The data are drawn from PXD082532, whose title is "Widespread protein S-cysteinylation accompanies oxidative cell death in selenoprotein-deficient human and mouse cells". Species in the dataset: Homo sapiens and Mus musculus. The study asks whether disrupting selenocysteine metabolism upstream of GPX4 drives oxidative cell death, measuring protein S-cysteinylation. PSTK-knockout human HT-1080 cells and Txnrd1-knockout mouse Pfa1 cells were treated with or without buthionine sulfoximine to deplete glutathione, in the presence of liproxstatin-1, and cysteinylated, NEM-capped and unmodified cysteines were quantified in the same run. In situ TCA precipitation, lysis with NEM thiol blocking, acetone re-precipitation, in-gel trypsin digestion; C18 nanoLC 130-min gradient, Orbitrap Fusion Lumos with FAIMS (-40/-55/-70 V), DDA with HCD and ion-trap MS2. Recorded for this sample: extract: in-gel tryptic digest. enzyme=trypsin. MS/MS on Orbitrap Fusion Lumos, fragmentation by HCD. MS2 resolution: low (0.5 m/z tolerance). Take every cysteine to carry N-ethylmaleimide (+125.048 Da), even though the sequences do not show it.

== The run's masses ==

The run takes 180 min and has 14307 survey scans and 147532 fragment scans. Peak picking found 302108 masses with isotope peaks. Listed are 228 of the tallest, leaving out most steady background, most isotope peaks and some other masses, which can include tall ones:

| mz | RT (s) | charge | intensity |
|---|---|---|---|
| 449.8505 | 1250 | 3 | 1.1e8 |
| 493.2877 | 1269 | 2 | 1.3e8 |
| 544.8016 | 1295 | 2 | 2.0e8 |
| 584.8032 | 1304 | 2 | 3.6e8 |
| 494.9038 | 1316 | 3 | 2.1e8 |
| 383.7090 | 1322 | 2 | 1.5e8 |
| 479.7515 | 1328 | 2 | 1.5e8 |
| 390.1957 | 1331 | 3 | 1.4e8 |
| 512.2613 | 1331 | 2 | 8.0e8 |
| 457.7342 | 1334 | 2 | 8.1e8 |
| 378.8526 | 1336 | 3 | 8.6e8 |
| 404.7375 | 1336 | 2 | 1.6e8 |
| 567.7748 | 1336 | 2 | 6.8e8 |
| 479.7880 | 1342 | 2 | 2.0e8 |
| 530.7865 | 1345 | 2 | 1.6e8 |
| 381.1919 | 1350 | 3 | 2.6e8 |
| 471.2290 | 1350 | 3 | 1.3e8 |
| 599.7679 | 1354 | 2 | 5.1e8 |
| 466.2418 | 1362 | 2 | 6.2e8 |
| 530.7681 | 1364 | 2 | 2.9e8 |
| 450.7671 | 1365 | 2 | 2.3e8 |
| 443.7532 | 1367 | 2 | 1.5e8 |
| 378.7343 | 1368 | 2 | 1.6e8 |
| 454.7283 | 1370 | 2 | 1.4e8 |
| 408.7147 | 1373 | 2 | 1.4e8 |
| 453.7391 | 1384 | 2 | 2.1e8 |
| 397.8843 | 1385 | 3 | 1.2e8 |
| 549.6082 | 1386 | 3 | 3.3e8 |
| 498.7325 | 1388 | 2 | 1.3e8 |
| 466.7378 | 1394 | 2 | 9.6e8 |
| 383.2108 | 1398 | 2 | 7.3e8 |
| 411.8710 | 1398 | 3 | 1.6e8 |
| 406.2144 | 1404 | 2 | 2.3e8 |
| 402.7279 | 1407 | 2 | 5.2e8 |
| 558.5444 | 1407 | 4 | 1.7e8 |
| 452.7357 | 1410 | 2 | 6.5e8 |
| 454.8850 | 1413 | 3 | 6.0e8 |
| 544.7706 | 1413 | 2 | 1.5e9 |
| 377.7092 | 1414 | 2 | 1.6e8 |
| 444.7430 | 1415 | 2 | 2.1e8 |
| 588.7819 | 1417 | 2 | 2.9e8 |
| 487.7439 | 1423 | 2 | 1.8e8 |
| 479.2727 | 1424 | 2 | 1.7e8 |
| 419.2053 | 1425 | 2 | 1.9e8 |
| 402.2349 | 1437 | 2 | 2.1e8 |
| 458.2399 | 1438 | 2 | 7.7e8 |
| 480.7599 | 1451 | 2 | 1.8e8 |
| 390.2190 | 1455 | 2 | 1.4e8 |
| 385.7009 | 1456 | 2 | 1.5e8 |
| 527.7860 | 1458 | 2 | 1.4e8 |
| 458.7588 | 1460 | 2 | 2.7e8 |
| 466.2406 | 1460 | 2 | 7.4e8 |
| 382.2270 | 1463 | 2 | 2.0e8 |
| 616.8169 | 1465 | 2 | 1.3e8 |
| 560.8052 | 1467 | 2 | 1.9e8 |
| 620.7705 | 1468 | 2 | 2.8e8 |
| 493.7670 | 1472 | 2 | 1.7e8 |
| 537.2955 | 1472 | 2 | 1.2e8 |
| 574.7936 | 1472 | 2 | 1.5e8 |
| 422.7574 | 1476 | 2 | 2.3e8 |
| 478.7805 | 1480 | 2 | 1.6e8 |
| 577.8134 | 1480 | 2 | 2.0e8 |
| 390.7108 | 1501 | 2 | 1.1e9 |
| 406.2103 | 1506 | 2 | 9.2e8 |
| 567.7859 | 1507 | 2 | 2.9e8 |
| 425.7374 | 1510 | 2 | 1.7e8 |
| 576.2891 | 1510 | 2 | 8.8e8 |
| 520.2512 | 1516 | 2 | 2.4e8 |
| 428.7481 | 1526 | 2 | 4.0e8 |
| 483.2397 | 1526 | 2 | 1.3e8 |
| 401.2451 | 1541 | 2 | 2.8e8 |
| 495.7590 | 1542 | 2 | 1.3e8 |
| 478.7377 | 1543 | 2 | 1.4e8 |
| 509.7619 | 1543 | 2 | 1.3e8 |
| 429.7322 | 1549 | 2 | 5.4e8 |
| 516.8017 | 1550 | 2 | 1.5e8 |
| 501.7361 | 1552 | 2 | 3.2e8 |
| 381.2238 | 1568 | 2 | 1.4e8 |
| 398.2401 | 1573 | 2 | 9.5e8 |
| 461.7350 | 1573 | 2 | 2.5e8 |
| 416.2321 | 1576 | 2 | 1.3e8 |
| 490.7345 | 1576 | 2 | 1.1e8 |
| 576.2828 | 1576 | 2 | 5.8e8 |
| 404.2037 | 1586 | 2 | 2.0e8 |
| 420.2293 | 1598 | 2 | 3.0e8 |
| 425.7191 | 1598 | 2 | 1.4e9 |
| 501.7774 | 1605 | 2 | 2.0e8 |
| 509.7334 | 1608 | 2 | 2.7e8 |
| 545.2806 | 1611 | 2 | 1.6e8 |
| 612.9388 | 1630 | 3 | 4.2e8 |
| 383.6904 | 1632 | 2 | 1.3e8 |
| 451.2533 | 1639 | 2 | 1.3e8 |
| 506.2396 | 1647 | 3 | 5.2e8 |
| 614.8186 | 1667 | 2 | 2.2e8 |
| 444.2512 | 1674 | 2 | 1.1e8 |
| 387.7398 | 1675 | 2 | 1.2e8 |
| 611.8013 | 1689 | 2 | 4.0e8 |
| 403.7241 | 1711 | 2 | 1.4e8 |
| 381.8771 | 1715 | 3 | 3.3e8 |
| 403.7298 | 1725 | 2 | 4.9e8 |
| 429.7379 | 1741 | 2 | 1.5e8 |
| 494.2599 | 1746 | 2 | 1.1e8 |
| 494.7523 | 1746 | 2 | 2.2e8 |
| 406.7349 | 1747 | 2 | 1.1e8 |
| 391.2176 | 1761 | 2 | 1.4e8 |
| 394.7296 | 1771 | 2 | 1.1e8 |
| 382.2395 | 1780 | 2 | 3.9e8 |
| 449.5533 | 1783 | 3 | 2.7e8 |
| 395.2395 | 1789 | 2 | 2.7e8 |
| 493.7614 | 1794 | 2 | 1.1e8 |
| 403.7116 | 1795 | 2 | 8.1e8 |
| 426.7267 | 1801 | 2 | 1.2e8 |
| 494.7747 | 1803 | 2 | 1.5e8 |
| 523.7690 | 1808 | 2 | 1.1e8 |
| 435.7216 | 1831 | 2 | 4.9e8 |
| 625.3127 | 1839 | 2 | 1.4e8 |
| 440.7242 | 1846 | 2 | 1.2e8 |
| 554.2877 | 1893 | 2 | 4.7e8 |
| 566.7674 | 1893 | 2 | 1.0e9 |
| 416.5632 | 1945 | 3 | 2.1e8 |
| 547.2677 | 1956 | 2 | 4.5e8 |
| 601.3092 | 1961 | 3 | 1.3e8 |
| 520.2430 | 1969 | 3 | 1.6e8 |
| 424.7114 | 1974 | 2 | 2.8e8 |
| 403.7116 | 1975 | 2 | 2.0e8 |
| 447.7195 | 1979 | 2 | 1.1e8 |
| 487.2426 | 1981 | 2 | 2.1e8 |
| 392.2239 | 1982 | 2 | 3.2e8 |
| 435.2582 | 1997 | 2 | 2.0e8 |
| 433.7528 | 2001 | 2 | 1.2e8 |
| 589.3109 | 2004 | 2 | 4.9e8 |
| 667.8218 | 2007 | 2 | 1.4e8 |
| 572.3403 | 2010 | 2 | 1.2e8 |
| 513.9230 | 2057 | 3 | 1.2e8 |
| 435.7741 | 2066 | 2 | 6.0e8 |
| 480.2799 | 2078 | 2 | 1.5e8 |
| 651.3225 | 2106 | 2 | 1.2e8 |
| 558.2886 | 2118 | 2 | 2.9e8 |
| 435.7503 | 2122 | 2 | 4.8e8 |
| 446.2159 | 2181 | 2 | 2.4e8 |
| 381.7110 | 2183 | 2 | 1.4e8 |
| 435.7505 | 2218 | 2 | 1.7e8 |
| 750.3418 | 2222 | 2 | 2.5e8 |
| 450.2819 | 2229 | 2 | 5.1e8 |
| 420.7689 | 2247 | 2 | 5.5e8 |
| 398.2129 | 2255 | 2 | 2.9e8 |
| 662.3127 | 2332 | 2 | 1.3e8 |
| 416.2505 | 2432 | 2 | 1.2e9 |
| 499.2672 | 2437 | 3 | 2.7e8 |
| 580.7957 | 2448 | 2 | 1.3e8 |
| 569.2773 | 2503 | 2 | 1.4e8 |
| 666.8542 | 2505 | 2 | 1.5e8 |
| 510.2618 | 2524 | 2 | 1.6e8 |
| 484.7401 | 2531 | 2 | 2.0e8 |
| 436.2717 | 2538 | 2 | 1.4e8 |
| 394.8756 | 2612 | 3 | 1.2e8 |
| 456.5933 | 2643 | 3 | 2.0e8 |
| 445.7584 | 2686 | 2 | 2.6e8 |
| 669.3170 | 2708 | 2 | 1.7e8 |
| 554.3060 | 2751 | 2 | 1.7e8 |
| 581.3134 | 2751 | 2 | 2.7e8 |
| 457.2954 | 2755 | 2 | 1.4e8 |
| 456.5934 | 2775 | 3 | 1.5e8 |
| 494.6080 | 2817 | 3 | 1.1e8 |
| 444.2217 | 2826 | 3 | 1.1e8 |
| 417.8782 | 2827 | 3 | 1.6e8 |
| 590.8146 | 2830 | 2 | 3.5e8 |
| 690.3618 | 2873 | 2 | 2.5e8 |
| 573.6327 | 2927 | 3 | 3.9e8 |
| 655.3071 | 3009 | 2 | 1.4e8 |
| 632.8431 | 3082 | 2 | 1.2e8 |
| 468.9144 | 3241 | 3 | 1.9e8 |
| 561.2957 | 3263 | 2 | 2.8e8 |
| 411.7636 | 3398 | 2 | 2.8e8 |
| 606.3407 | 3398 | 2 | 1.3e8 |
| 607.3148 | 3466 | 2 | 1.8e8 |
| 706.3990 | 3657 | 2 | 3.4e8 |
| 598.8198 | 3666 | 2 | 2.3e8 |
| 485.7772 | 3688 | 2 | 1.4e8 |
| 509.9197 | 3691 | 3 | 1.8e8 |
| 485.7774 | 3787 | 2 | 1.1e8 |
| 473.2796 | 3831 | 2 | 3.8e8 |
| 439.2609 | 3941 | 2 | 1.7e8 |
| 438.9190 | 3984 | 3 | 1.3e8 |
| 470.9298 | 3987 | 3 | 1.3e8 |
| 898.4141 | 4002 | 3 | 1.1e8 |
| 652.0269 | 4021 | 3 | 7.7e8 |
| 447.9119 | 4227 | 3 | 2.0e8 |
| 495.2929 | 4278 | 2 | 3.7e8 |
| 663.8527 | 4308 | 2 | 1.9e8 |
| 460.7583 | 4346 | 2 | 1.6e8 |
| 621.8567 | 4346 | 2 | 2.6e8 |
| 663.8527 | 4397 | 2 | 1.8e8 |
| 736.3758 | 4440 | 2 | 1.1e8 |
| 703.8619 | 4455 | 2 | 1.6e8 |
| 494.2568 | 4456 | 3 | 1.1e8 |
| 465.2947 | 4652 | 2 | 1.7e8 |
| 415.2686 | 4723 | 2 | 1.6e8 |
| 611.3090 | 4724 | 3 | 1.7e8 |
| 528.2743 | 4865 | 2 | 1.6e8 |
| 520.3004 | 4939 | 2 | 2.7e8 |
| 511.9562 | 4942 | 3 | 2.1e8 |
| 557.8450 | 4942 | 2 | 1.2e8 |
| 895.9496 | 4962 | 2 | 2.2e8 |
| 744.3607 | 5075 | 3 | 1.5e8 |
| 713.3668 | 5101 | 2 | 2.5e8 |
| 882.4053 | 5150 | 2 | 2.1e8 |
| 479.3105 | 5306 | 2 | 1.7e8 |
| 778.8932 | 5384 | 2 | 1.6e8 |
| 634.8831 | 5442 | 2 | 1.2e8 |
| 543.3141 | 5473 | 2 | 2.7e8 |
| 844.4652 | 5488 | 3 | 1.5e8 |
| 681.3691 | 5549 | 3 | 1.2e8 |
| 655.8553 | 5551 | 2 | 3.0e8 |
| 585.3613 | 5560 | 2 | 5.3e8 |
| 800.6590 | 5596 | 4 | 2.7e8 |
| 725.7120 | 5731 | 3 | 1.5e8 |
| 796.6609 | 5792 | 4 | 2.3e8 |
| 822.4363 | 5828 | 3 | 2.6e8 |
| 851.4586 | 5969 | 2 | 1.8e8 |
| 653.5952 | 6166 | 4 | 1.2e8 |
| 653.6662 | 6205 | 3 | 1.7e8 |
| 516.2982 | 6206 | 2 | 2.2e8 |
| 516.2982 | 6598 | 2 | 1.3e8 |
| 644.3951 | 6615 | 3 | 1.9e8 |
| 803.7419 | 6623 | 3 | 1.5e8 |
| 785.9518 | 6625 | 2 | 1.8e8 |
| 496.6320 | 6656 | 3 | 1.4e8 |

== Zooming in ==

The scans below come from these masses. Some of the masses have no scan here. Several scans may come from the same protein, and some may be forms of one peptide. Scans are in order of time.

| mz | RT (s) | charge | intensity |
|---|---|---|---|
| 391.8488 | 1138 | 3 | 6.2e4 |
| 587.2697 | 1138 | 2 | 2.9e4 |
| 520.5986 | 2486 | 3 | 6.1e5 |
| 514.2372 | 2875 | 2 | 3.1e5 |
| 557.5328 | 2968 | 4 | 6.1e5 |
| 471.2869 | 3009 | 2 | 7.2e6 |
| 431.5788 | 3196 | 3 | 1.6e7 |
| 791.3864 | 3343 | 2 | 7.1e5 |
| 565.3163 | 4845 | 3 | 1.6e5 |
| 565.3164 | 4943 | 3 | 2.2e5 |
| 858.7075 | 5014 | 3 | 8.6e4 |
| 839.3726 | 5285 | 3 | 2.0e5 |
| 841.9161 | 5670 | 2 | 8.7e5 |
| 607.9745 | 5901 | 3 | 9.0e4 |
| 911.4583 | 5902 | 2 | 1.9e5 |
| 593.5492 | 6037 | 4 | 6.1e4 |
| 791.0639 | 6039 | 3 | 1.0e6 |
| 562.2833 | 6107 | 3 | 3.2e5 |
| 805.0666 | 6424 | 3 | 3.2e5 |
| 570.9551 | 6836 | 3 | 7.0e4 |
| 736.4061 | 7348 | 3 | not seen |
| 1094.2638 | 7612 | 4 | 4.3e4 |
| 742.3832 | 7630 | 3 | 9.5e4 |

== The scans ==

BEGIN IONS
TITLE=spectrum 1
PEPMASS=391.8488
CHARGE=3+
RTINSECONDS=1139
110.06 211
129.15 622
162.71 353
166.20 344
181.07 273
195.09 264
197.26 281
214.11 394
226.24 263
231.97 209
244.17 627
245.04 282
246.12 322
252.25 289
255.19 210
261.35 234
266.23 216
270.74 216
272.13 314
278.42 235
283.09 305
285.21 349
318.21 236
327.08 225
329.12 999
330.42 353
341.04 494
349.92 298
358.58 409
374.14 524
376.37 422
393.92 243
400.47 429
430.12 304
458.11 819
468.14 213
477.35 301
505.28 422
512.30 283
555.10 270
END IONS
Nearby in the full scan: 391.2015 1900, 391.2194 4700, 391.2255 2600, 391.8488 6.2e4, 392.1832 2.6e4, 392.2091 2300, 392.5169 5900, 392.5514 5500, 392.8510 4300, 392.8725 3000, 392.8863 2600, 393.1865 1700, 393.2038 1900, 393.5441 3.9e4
Top candidate: GRDEPNM(+15.99)NPK
How sure: 0.99
Source protein: Myoferlin (MYOF, Q9NZM1, Homo sapiens) (or a close relative)
Fragment assignments: 214.11 is b2, 244.17 is y2, 278.42 is b5(2+), 329.12 is b3, 358.58 is y6(2+), 458.11 is b4, 505.28 is y4, 555.10 is b5

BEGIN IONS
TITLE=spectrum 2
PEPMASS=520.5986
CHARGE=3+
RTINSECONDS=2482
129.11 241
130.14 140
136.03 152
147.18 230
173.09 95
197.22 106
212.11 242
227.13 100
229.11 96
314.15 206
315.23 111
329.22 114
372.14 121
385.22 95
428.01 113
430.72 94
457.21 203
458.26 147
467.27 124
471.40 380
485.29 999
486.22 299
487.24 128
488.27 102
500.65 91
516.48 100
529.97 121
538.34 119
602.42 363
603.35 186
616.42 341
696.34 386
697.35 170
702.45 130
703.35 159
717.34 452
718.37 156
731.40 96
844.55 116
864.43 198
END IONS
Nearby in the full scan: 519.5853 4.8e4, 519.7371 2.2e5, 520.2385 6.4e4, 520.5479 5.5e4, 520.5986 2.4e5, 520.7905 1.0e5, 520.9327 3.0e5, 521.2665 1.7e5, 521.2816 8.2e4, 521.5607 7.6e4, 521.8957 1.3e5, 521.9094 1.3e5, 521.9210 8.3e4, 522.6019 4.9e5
Top candidate: KGEGLPNFDNNNIK
How sure: 0.99
Source protein: DnaJ homolog subfamily B member 11 (DNAJB11, Q9UBS4, Homo sapiens)
Fragment assignments: 129.11 is y1-H2O, 147.18 is y1, 372.14 is b4, 467.27 is b5-H2O, 485.29 is b5, 486.22 is b5 M+1, 488.27 is y4, 538.34 is y9(2+), 602.42 is y5, 603.35 is y5 M+1, 696.34 is b7, 697.35 is b7 M+1, 717.34 is y6, 718.37 is y6 M+1, 864.43 is y7

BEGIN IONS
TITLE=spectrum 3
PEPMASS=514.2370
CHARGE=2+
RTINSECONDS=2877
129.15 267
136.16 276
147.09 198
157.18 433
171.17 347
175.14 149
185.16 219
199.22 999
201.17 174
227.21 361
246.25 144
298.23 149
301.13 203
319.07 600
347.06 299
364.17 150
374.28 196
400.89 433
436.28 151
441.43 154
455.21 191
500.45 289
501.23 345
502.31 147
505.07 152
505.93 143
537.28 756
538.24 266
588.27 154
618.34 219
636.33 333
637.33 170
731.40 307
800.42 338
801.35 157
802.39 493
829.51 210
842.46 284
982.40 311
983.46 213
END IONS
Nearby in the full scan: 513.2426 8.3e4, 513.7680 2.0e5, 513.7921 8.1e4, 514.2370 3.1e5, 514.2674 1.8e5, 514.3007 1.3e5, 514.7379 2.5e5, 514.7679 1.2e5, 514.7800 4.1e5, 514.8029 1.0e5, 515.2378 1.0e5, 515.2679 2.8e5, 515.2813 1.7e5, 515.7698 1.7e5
Top candidate: CYVYQAR
How sure: 0.95
Source protein: Myoferlin (MYOF, Q9NZM1, Homo sapiens)
Fragment assignments: 136.16 is Y immonium, 157.18 is y1-H2O, 175.14 is y1, 201.17 is a1, 246.25 is y2, 319.07 is y5(2+), 364.17 is a2, 374.28 is y3, 505.07 is p-H2O(2+), 537.28 is y4, 538.24 is y4 M+1, 636.33 is y5, 637.33 is y5 M+1

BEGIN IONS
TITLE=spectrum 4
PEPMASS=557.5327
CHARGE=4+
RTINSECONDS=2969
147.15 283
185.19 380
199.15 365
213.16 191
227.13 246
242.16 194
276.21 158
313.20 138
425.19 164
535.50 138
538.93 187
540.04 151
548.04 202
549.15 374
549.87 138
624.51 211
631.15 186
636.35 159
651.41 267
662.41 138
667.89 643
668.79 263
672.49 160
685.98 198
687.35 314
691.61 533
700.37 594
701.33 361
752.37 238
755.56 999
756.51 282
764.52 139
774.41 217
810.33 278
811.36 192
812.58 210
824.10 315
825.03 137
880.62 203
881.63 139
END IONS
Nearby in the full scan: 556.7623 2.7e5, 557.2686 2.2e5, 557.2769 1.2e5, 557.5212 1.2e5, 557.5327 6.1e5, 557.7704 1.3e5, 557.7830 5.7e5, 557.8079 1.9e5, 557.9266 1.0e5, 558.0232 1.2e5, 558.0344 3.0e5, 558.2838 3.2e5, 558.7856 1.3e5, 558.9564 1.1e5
Top candidate: (+42.01)-LALQLHPDRNPDDPQAQEK
How sure: 0.50
Source protein: DnaJ homolog subfamily B member 11 (DNAJB11, Q9UBS4, Homo sapiens), if the peptide is right
Fragment assignments: 147.15 is y1, 199.15 is a2, 227.13 is b2, 276.21 is y2, 549.87 is y14(3+), 667.89 is y17(3+), 691.61 is y18(3+), 700.37 is y6, 755.56 is y13(2+), 764.52 is b13(2+), 824.10 is y14(2+), 880.62 is y15(2+)

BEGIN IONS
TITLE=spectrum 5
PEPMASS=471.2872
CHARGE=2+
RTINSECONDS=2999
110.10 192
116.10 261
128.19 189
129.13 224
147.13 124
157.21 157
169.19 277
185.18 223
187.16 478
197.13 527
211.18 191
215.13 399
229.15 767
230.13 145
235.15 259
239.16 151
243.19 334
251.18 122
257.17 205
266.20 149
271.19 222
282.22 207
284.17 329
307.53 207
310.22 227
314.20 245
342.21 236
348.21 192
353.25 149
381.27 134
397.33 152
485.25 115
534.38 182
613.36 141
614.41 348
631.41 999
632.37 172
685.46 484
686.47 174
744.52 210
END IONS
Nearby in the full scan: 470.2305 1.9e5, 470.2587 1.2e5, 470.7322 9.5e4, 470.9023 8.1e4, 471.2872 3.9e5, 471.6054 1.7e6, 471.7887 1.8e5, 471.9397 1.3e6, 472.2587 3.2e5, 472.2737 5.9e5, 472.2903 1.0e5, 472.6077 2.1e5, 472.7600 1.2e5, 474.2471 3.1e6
Top candidate: DIIDIPKK
How sure: 0.45
Source protein: Alpha-mannosidase 2 (Man2a1, P27046, Mus musculus) (or a close relative), if the peptide is right
Fragment assignments: 129.13 is y1-H2O, 147.13 is y1, 211.18 is b2-H2O, 229.15 is b2, 243.19 is y4(2+), 257.17 is y2-H2O, 314.20 is a3, 342.21 is b3, 485.25 is y4

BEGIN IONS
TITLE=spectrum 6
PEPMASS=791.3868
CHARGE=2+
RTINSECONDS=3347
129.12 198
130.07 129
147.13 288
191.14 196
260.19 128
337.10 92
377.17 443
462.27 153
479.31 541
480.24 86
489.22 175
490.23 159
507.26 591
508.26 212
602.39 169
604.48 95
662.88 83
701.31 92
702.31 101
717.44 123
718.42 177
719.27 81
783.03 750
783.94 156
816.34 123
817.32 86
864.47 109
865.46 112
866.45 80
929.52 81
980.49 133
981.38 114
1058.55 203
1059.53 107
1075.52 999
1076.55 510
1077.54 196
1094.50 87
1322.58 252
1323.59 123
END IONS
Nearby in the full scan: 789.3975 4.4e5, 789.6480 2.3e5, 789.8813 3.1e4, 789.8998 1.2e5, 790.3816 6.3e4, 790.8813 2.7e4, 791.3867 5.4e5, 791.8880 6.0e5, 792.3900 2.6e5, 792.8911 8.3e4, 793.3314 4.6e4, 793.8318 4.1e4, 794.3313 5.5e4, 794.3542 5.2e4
Compared with scan 2, the neutral mass is about 21.99 Da heavier. Recurring here: that scan's y1, y5, y6 and y7. Moved by the same mass: that scan's b5 to 507.26.
Top candidate: KGEGLPNFDNNNIK + a sodium ion in place of a proton (+21.982 Da) (site open)
How sure: 0.90
Source protein: DnaJ homolog subfamily B member 11 (DNAJB11, Q9UBS4, Homo sapiens)
Fragment assignments: 129.12 is y1-H2O, 147.13 is y1, 260.19 is y2, 337.10 is b3, 377.17 is b4-NH3, 479.31 is a5, 489.22 is b5-H2O, 507.26 is b5, 508.26 is b5 M+1, 602.39 is y5, 701.31 is b7-NH3, 717.44 is y6, 864.47 is y7, 865.46 is b8, 866.45 is b8 M+1, 980.49 is b9, 1058.55 is y9-NH3, 1059.53 is y9-NH3 M+1, 1075.52 is y9, 1076.55 is y9 M+1, 1094.50 is b10, 1322.58 is b12, 1323.59 is b12 M+1

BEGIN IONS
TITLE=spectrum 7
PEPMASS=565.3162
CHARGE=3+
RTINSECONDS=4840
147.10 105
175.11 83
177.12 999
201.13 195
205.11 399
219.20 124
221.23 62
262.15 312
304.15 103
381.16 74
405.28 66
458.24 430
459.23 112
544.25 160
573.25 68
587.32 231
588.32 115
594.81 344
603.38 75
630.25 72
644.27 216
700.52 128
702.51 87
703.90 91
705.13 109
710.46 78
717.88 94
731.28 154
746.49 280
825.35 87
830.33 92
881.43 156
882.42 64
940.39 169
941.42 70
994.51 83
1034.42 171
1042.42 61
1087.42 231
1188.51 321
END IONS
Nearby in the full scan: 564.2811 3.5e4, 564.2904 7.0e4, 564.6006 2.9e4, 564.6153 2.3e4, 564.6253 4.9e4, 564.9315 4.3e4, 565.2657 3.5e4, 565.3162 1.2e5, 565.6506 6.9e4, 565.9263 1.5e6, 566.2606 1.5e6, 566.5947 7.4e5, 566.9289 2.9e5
Top candidate: (+42.01)-DQLRPTQLLQNVAR
How sure: 0.35
Source protein: Myoferlin (MYOF, Q9NZM1, Homo sapiens), if the peptide is right
Fragment assignments: 175.11 is y1, 381.16 is b3-H2O, 587.32 is y5, 588.32 is y5 M+1, 700.52 is y6, 705.13 is y12(2+), 881.43 is b7, 882.42 is b7 M+1, 994.51 is b8, 1042.42 is y9

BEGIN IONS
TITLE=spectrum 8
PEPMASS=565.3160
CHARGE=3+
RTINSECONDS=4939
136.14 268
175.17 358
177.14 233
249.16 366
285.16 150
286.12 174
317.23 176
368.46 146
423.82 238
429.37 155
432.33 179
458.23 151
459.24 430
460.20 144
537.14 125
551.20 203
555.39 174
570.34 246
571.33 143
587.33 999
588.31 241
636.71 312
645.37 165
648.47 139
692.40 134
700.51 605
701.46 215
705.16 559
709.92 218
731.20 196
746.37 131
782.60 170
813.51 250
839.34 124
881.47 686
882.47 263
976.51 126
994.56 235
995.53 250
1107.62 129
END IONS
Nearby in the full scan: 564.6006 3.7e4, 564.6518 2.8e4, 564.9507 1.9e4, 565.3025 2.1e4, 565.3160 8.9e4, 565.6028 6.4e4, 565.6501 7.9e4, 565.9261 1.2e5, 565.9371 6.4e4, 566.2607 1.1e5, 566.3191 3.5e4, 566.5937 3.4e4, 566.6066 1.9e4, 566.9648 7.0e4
Top candidate: (+42.01)-DQLRPTQLLQNVAR
How sure: 0.80
Source protein: Myoferlin (MYOF, Q9NZM1, Homo sapiens), if the peptide is right
Fragment assignments: 175.17 is y1, 286.12 is b2, 432.33 is b7-H2O(2+), 459.24 is y4, 460.20 is y4 M+1, 555.39 is b4, 570.34 is y10(2+) or y5-NH3, 587.33 is y5, 588.31 is y5 M+1, 648.47 is y11(2+), 700.51 is y6, 701.46 is y6 M+1, 705.16 is y12(2+), 813.51 is y7, 881.47 is b7, 882.47 is b7 M+1, 976.51 is b8-H2O, 994.56 is b8, 1107.62 is b9

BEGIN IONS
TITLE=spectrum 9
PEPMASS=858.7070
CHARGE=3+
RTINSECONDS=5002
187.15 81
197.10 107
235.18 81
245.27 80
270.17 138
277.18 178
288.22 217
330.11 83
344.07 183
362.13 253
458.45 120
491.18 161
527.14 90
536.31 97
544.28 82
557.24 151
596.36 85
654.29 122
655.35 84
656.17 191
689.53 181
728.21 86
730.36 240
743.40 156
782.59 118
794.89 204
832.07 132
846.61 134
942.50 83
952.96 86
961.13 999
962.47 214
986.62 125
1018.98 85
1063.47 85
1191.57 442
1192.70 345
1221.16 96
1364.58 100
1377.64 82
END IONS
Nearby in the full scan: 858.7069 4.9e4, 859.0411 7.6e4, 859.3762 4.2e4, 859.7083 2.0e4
Top candidate: (+42.01)-DGM(+15.99)EYPFIGEGEPHVDGEPGDLR
How sure: 0.35
Source protein: DnaJ homolog subfamily B member 11 (DNAJB11, Q9UBS4, Homo sapiens), if the peptide is right
Fragment assignments: 187.15 is a2, 197.10 is b2-H2O, 270.17 is y2-H2O or y5-H2O(2+), 288.22 is y2, 344.07 is b3-H2O, 362.13 is b3, 491.18 is b4, 557.24 is y5, 596.36 is y11(2+), 654.29 is b5, 689.53 is y13(2+), 743.40 is y7, 782.59 is y15(2+), 961.13 is y18(2+), 1191.57 is y11, 1192.70 is y11 M+1, 1377.64 is y13

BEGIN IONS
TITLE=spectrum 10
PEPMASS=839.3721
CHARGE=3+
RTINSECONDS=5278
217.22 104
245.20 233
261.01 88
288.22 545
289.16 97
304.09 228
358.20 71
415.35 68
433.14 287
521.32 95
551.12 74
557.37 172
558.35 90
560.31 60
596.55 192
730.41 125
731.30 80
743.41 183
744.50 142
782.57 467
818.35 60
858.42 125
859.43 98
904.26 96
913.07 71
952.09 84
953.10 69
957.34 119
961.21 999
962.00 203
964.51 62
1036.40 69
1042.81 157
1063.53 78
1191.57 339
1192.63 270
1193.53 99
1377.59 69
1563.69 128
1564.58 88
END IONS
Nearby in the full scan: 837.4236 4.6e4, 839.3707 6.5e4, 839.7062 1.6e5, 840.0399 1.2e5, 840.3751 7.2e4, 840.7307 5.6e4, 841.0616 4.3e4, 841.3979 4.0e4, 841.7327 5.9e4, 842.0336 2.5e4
Top candidate: DGMEYPFIGEGEPHVDGEPGDLR
How sure: 0.99
Source protein: DnaJ homolog subfamily B member 11 (DNAJB11, Q9UBS4, Homo sapiens)
Fragment assignments: 217.22 is b4(2+), 288.22 is y2, 304.09 is b3, 433.14 is b4, 557.37 is y5, 596.55 is y11(2+), 743.41 is y7, 782.57 is y15(2+), 858.42 is y8, 952.09 is y18-H2O(2+), 957.34 is y9, 961.21 is y18(2+), 1042.81 is y19(2+), 1191.57 is y11, 1192.63 is y11 M+1, 1377.59 is y13, 1563.69 is y15, 1564.58 is y15 M+1

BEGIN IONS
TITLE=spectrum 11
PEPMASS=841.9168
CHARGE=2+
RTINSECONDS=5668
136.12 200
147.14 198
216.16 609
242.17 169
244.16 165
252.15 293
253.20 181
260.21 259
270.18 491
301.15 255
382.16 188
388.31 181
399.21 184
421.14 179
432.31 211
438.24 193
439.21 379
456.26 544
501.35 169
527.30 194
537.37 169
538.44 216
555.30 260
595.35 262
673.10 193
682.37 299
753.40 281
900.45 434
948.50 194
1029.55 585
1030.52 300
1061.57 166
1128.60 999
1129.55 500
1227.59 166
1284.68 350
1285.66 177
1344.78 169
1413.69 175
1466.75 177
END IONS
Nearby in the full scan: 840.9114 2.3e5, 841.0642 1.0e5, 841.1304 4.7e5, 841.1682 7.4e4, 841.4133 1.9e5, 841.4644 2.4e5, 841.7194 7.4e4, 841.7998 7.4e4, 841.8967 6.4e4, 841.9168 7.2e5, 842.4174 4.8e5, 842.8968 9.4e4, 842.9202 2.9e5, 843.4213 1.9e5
Top candidate: unidentified

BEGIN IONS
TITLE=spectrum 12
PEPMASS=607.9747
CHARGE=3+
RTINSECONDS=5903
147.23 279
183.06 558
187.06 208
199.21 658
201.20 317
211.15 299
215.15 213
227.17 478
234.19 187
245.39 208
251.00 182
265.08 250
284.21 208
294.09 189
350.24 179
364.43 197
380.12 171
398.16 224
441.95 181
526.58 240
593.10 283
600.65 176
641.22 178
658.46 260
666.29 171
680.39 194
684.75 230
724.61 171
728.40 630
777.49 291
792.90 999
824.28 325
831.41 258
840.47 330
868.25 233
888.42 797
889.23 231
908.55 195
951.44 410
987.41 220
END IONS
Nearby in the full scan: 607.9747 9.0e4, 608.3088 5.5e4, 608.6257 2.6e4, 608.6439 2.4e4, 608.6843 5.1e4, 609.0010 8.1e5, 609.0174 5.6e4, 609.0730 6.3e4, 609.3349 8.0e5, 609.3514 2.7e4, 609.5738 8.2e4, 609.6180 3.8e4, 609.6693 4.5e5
Top candidate: ILLGLNFYGM(+15.99)DYATSK
How sure: 0.90
Source protein: Chitinase domain-containing protein 1 (CHID1, Q9BWS9, Homo sapiens)
Fragment assignments: 147.23 is y1, 199.21 is a2, 227.17 is b2, 234.19 is y2, 526.58 is y9(2+), 666.29 is y6-H2O, 831.41 is y7, 888.42 is y8, 889.23 is y8 M+1

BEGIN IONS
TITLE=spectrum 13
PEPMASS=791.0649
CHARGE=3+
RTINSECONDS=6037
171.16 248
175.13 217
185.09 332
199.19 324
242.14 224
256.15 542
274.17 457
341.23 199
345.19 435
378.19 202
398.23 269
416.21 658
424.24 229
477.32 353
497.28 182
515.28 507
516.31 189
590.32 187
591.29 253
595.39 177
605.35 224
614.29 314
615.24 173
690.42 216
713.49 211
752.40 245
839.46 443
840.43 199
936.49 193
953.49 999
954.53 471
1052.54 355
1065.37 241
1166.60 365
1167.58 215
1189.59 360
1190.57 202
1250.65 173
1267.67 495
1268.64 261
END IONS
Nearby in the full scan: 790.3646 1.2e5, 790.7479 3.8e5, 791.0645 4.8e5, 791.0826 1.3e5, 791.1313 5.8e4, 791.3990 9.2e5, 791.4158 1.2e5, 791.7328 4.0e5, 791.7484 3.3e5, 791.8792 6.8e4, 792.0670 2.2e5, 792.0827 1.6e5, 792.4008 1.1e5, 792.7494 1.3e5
Top candidate: DSAAAVVVYDITNVNSFQQTTK
How sure: 0.99
Source protein: Isoform 2 of Ras-related protein Rab-6A (Rab6a, P35279-2, Mus musculus) (or a close relative)
Fragment assignments: 175.13 is a2 or y3(2+), 185.09 is b2-H2O, 256.15 is b3-H2O, 274.17 is b3, 345.19 is b4, 398.23 is b5-H2O, 416.21 is b5, 477.32 is y4, 497.28 is b6-H2O, 515.28 is b6, 516.31 is b6 M+1, 605.35 is y5, 614.29 is b7, 713.49 is b8, 752.40 is y6, 839.46 is y7, 840.43 is y7 M+1, 936.49 is y8-NH3, 953.49 is y8, 954.53 is y8 M+1, 1052.54 is y9, 1166.60 is y10, 1167.58 is y10 M+1, 1250.65 is y11-NH3, 1267.67 is y11, 1268.64 is y11 M+1

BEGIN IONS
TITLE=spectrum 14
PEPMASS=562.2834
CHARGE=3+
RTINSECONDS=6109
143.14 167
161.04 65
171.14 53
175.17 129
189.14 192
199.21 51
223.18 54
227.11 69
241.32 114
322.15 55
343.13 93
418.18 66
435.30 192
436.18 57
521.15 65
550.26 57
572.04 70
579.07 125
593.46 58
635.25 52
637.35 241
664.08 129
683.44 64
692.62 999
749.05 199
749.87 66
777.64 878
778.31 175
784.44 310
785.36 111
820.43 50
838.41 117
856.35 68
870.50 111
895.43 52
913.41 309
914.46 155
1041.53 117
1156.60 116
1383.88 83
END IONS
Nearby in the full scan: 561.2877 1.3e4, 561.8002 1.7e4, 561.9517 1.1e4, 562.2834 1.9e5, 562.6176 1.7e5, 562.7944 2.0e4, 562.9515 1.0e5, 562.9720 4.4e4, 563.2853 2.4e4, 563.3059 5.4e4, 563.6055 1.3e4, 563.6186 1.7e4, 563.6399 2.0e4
Top candidate: MGIGGLDKEFSDIFR
How sure: 0.99
Source protein: Vesicle-fusing ATPase (NSF, P46459, Homo sapiens)
Fragment assignments: 161.04 is a2, 171.14 is b2-H2O, 175.17 is y1, 189.14 is b2, 322.15 is y2, 435.30 is y3, 436.18 is y3 M+1, 521.15 is y8(2+), 550.26 is y4, 579.07 is y9(2+), 635.25 is y10(2+), 637.35 is y5, 664.08 is y11(2+), 683.44 is y12-H2O(2+), 692.62 is y12(2+), 749.05 is y13(2+), 777.64 is y14(2+), 784.44 is y6, 785.36 is y6 M+1, 895.43 is y7-H2O, 913.41 is y7, 914.46 is y7 M+1, 1041.53 is y8, 1156.60 is y9, 1383.88 is y12

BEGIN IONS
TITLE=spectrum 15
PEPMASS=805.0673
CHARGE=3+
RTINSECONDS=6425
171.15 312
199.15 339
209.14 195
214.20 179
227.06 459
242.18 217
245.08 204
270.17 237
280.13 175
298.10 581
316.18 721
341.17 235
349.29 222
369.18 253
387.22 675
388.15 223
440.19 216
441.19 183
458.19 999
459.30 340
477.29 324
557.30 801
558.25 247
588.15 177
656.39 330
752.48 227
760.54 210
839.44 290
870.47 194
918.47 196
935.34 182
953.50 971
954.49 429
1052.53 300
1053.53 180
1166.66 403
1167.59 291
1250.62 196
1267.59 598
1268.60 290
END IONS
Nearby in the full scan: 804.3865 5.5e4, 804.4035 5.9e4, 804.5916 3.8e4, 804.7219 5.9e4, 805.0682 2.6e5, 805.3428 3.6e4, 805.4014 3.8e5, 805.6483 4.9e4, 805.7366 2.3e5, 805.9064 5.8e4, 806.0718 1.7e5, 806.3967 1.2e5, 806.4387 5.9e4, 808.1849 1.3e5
Relative to scan 13, this peptide measures about 42.01 Da heavier. Shared peaks include that scan's y4, y6, y7, y8, y9, y10 and y11. Shifted by that mass: scan 13's b3 to 316.18, b4 to 387.22, b5 to 458.19, b6 to 557.30, b7 to 656.39.
Top candidate: (+42.01)-DSAAAVVVYDITNVNSFQQTTK
How sure: 0.85
Source protein: Isoform 2 of Ras-related protein Rab-6A (Rab6a, P35279-2, Mus musculus) (or a close relative)
Fragment assignments: 227.06 is b2-H2O, 245.08 is b2, 298.10 is b3-H2O, 316.18 is b3, 349.29 is y3, 369.18 is b4-H2O, 387.22 is b4, 388.15 is b4 M+1, 440.19 is b5-H2O, 458.19 is b5, 459.30 is b5 M+1, 477.29 is y4, 557.30 is b6, 558.25 is b6 M+1, 656.39 is b7, 752.48 is y6, 839.44 is y7, 870.47 is y15-H2O(2+), 918.47 is b9, 953.50 is y8, 954.49 is y8 M+1, 1052.53 is y9, 1053.53 is y9 M+1, 1166.66 is y10, 1167.59 is y10 M+1, 1250.62 is y11-NH3, 1267.59 is y11, 1268.60 is y11 M+1

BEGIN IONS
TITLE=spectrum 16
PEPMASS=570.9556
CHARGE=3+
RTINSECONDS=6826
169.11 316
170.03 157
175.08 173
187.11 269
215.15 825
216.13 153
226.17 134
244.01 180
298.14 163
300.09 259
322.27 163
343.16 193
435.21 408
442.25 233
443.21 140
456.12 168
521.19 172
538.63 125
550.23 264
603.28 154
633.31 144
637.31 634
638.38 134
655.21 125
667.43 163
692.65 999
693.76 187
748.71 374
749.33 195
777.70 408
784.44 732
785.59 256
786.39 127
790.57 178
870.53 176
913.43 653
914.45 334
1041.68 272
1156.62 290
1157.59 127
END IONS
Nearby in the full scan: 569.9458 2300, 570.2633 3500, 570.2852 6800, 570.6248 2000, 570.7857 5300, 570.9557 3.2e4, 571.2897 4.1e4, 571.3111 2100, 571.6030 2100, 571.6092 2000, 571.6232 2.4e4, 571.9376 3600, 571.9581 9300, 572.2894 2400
Compared with scan 14, the neutral mass is about 26.02 Da heavier. Recurring here: scan 14's y6, y7, y8, y8(2+), y9, y12(2+), y13(2+) and y14(2+). Moved by the same mass: scan 14's b2 to 215.15.
Top candidate: (+26.02)-MGIGGLDKEFSDIFR
How sure: 0.80
Source protein: Vesicle-fusing ATPase (NSF, P46459, Homo sapiens), if the peptide is right
Fragment assignments: 175.08 is y1, 187.11 is a2, 215.15 is b2, 300.09 is a3, 322.27 is y2, 435.21 is y3, 442.25 is b5, 521.19 is y8(2+), 550.23 is y4, 637.31 is y5, 638.38 is y5 M+1, 692.65 is y12(2+), 748.71 is y13(2+), 777.70 is y14(2+), 784.44 is y6, 785.59 is y6 M+1, 913.43 is y7, 914.45 is y7 M+1, 1041.68 is y8, 1156.62 is y9, 1157.59 is y9 M+1

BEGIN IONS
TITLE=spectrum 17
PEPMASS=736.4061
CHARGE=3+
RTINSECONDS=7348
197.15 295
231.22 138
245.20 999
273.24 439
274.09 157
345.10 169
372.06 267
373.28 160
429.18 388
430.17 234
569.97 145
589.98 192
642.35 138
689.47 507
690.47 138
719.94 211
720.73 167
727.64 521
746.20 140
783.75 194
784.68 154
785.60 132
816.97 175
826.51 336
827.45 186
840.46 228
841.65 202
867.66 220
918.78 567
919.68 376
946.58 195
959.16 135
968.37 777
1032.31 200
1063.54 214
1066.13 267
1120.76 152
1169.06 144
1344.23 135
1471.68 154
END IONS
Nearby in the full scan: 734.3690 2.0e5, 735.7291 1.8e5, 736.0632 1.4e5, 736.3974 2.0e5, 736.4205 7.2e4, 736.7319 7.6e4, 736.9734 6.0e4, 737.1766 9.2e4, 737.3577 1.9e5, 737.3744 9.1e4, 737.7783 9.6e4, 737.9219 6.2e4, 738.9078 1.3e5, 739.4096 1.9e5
Top candidate: (+42.01)-VMVGVIILYDHVHPVGAFAK
How sure: 0.85
Source protein: CYFIP-related Rac1 interactor B (CYRIB, Q9NUQ9, Homo sapiens)
Fragment assignments: 245.20 is a2, 273.24 is b2, 372.06 is b3, 429.18 is b4, 642.35 is b11(2+), 689.47 is y7, 690.47 is y7 M+1, 727.64 is y13(2+), 783.75 is y14(2+), 826.51 is y8, 827.45 is y8 M+1, 840.46 is y15(2+), 867.66 is b8, 918.78 is y17(2+), 959.16 is y18-H2O(2+), 968.37 is y18(2+)

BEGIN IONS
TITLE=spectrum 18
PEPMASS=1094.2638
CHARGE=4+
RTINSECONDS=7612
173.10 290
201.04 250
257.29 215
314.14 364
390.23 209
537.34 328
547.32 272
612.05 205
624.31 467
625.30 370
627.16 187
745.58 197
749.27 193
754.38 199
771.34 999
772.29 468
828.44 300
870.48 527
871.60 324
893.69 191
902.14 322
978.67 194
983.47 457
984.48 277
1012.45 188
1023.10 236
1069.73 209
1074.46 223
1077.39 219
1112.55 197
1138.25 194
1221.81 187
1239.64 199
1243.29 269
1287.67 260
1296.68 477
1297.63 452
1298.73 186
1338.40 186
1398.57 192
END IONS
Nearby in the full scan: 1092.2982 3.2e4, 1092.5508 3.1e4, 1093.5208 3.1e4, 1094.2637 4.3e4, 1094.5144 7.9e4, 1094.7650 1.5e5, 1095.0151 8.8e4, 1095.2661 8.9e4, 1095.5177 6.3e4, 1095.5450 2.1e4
Top candidate: SIDSNPYDTDKM(+15.99)AAEFIQQFNNQAFSVGQQLVFSFNEK
How sure: 0.60
Source protein: Vesicle-fusing ATPase (NSF, P46459, Homo sapiens), if the peptide is right
Fragment assignments: 173.10 is a2, 201.04 is b2, 390.23 is y3, 537.34 is y4, 624.31 is y5, 749.27 is a7, 754.38 is y6-NH3, 771.34 is y6, 772.29 is y6 M+1, 870.48 is y7, 871.60 is y7 M+1, 983.47 is y8, 984.48 is y8 M+1, 1221.81 is y21-H2O(2+), 1239.64 is y10, 1296.68 is y11, 1297.63 is y11 M+1

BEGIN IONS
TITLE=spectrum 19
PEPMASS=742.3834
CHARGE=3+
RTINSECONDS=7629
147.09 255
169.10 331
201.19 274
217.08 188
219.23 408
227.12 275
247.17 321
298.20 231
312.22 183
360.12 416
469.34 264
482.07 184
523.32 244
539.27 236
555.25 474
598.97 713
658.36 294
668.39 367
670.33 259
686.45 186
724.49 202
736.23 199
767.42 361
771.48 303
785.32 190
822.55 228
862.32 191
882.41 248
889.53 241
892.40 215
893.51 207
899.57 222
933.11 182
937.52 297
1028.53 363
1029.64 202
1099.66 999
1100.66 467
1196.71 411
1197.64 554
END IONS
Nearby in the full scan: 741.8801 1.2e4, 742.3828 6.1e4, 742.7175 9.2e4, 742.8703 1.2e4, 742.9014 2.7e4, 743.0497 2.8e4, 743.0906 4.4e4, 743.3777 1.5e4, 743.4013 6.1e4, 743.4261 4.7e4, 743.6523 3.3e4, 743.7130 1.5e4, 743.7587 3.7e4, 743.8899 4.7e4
Top candidate: FVFPFDYLPAEQLCIVAK
How sure: 0.90
Source protein: Myoferlin (MYOF, Q9NZM1, Homo sapiens)
Fragment assignments: 147.09 is y1, 201.19 is y2-NH3, 219.23 is a2, 247.17 is b2, 598.97 is y10(2+), 658.36 is y5, 771.48 is y6, 882.41 is y7-NH3, 889.53 is b14-H2O(2+), 899.57 is y7, 1028.53 is y8, 1029.64 is y8 M+1, 1099.66 is y9, 1100.66 is y9 M+1, 1196.71 is y10, 1197.64 is b10

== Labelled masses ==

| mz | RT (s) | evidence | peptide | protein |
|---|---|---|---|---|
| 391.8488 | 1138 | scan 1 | GRDEPNM(+15.99)NPK | MYOF (or a close relative) |
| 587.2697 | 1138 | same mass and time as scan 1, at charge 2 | GRDEPNM(+15.99)NPK | MYOF (or a close relative) |
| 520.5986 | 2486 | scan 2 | KGEGLPNFDNNNIK | DNAJB11 |
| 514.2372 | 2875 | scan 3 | CYVYQAR | MYOF |
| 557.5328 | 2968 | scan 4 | (+42.01)-LALQLHPDRNPDDPQAQEK (uncertain) | DNAJB11, if the peptide is right |
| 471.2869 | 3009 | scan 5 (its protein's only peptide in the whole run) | DIIDIPKK (only a guess) | Man2a1 (or a close relative), if the peptide is right (rests on one peptide) |
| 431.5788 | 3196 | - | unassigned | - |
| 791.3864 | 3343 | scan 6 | KGEGLPNFDNNNIK and a sodium ion in place of a proton (+21.982 Da), position not fixed by the fragments | DNAJB11 |
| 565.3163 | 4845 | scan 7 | (+42.01)-DQLRPTQLLQNVAR (only a guess) | MYOF, if the peptide is right |
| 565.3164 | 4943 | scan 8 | (+42.01)-DQLRPTQLLQNVAR (uncertain) | MYOF, if the peptide is right |
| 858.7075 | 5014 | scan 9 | (+42.01)-DGM(+15.99)EYPFIGEGEPHVDGEPGDLR (only a guess) | DNAJB11, if the peptide is right |
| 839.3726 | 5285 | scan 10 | DGMEYPFIGEGEPHVDGEPGDLR | DNAJB11 |
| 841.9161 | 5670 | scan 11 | unassigned | - |
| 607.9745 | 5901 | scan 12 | ILLGLNFYGM(+15.99)DYATSK | CHID1 |
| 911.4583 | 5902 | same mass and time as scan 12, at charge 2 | ILLGLNFYGM(+15.99)DYATSK | CHID1 |
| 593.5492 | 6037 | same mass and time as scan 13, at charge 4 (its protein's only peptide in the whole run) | DSAAAVVVYDITNVNSFQQTTK | Rab6a (or a close relative) (rests on one peptide) |
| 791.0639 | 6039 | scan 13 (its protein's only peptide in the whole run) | DSAAAVVVYDITNVNSFQQTTK | Rab6a (or a close relative) (rests on one peptide) |
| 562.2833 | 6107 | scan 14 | MGIGGLDKEFSDIFR | NSF |
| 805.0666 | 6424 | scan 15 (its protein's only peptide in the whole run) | (+42.01)-DSAAAVVVYDITNVNSFQQTTK | Rab6a (or a close relative) (rests on one peptide) |
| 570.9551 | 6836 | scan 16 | (+26.02)-MGIGGLDKEFSDIFR (uncertain) | NSF, if the peptide is right |
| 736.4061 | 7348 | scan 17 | (+42.01)-VMVGVIILYDHVHPVGAFAK | CYRIB |
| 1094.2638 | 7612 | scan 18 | SIDSNPYDTDKM(+15.99)AAEFIQQFNNQAFSVGQQLVFSFNEK (uncertain) | NSF, if the peptide is right |
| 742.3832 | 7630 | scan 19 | FVFPFDYLPAEQLCIVAK | MYOF |

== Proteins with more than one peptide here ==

- Scans 1, 3 and 19: 3 peptides of Myoferlin (MYOF, Q9NZM1, Homo sapiens). These scans cover residues 1143-1149, 1848-1865 and 1986-1995 of its 2061 residues. 1 of the peptides could also come from a close relative. Scans 7 and 8 may belong here too.
- Scans 2, 6 and 10: 2 peptides of DnaJ homolog subfamily B member 11 (DNAJB11, Q9UBS4, Homo sapiens). These scans cover residues 218-240 and 302-315 of its 358 residues. Scans 4 and 9 may belong here too.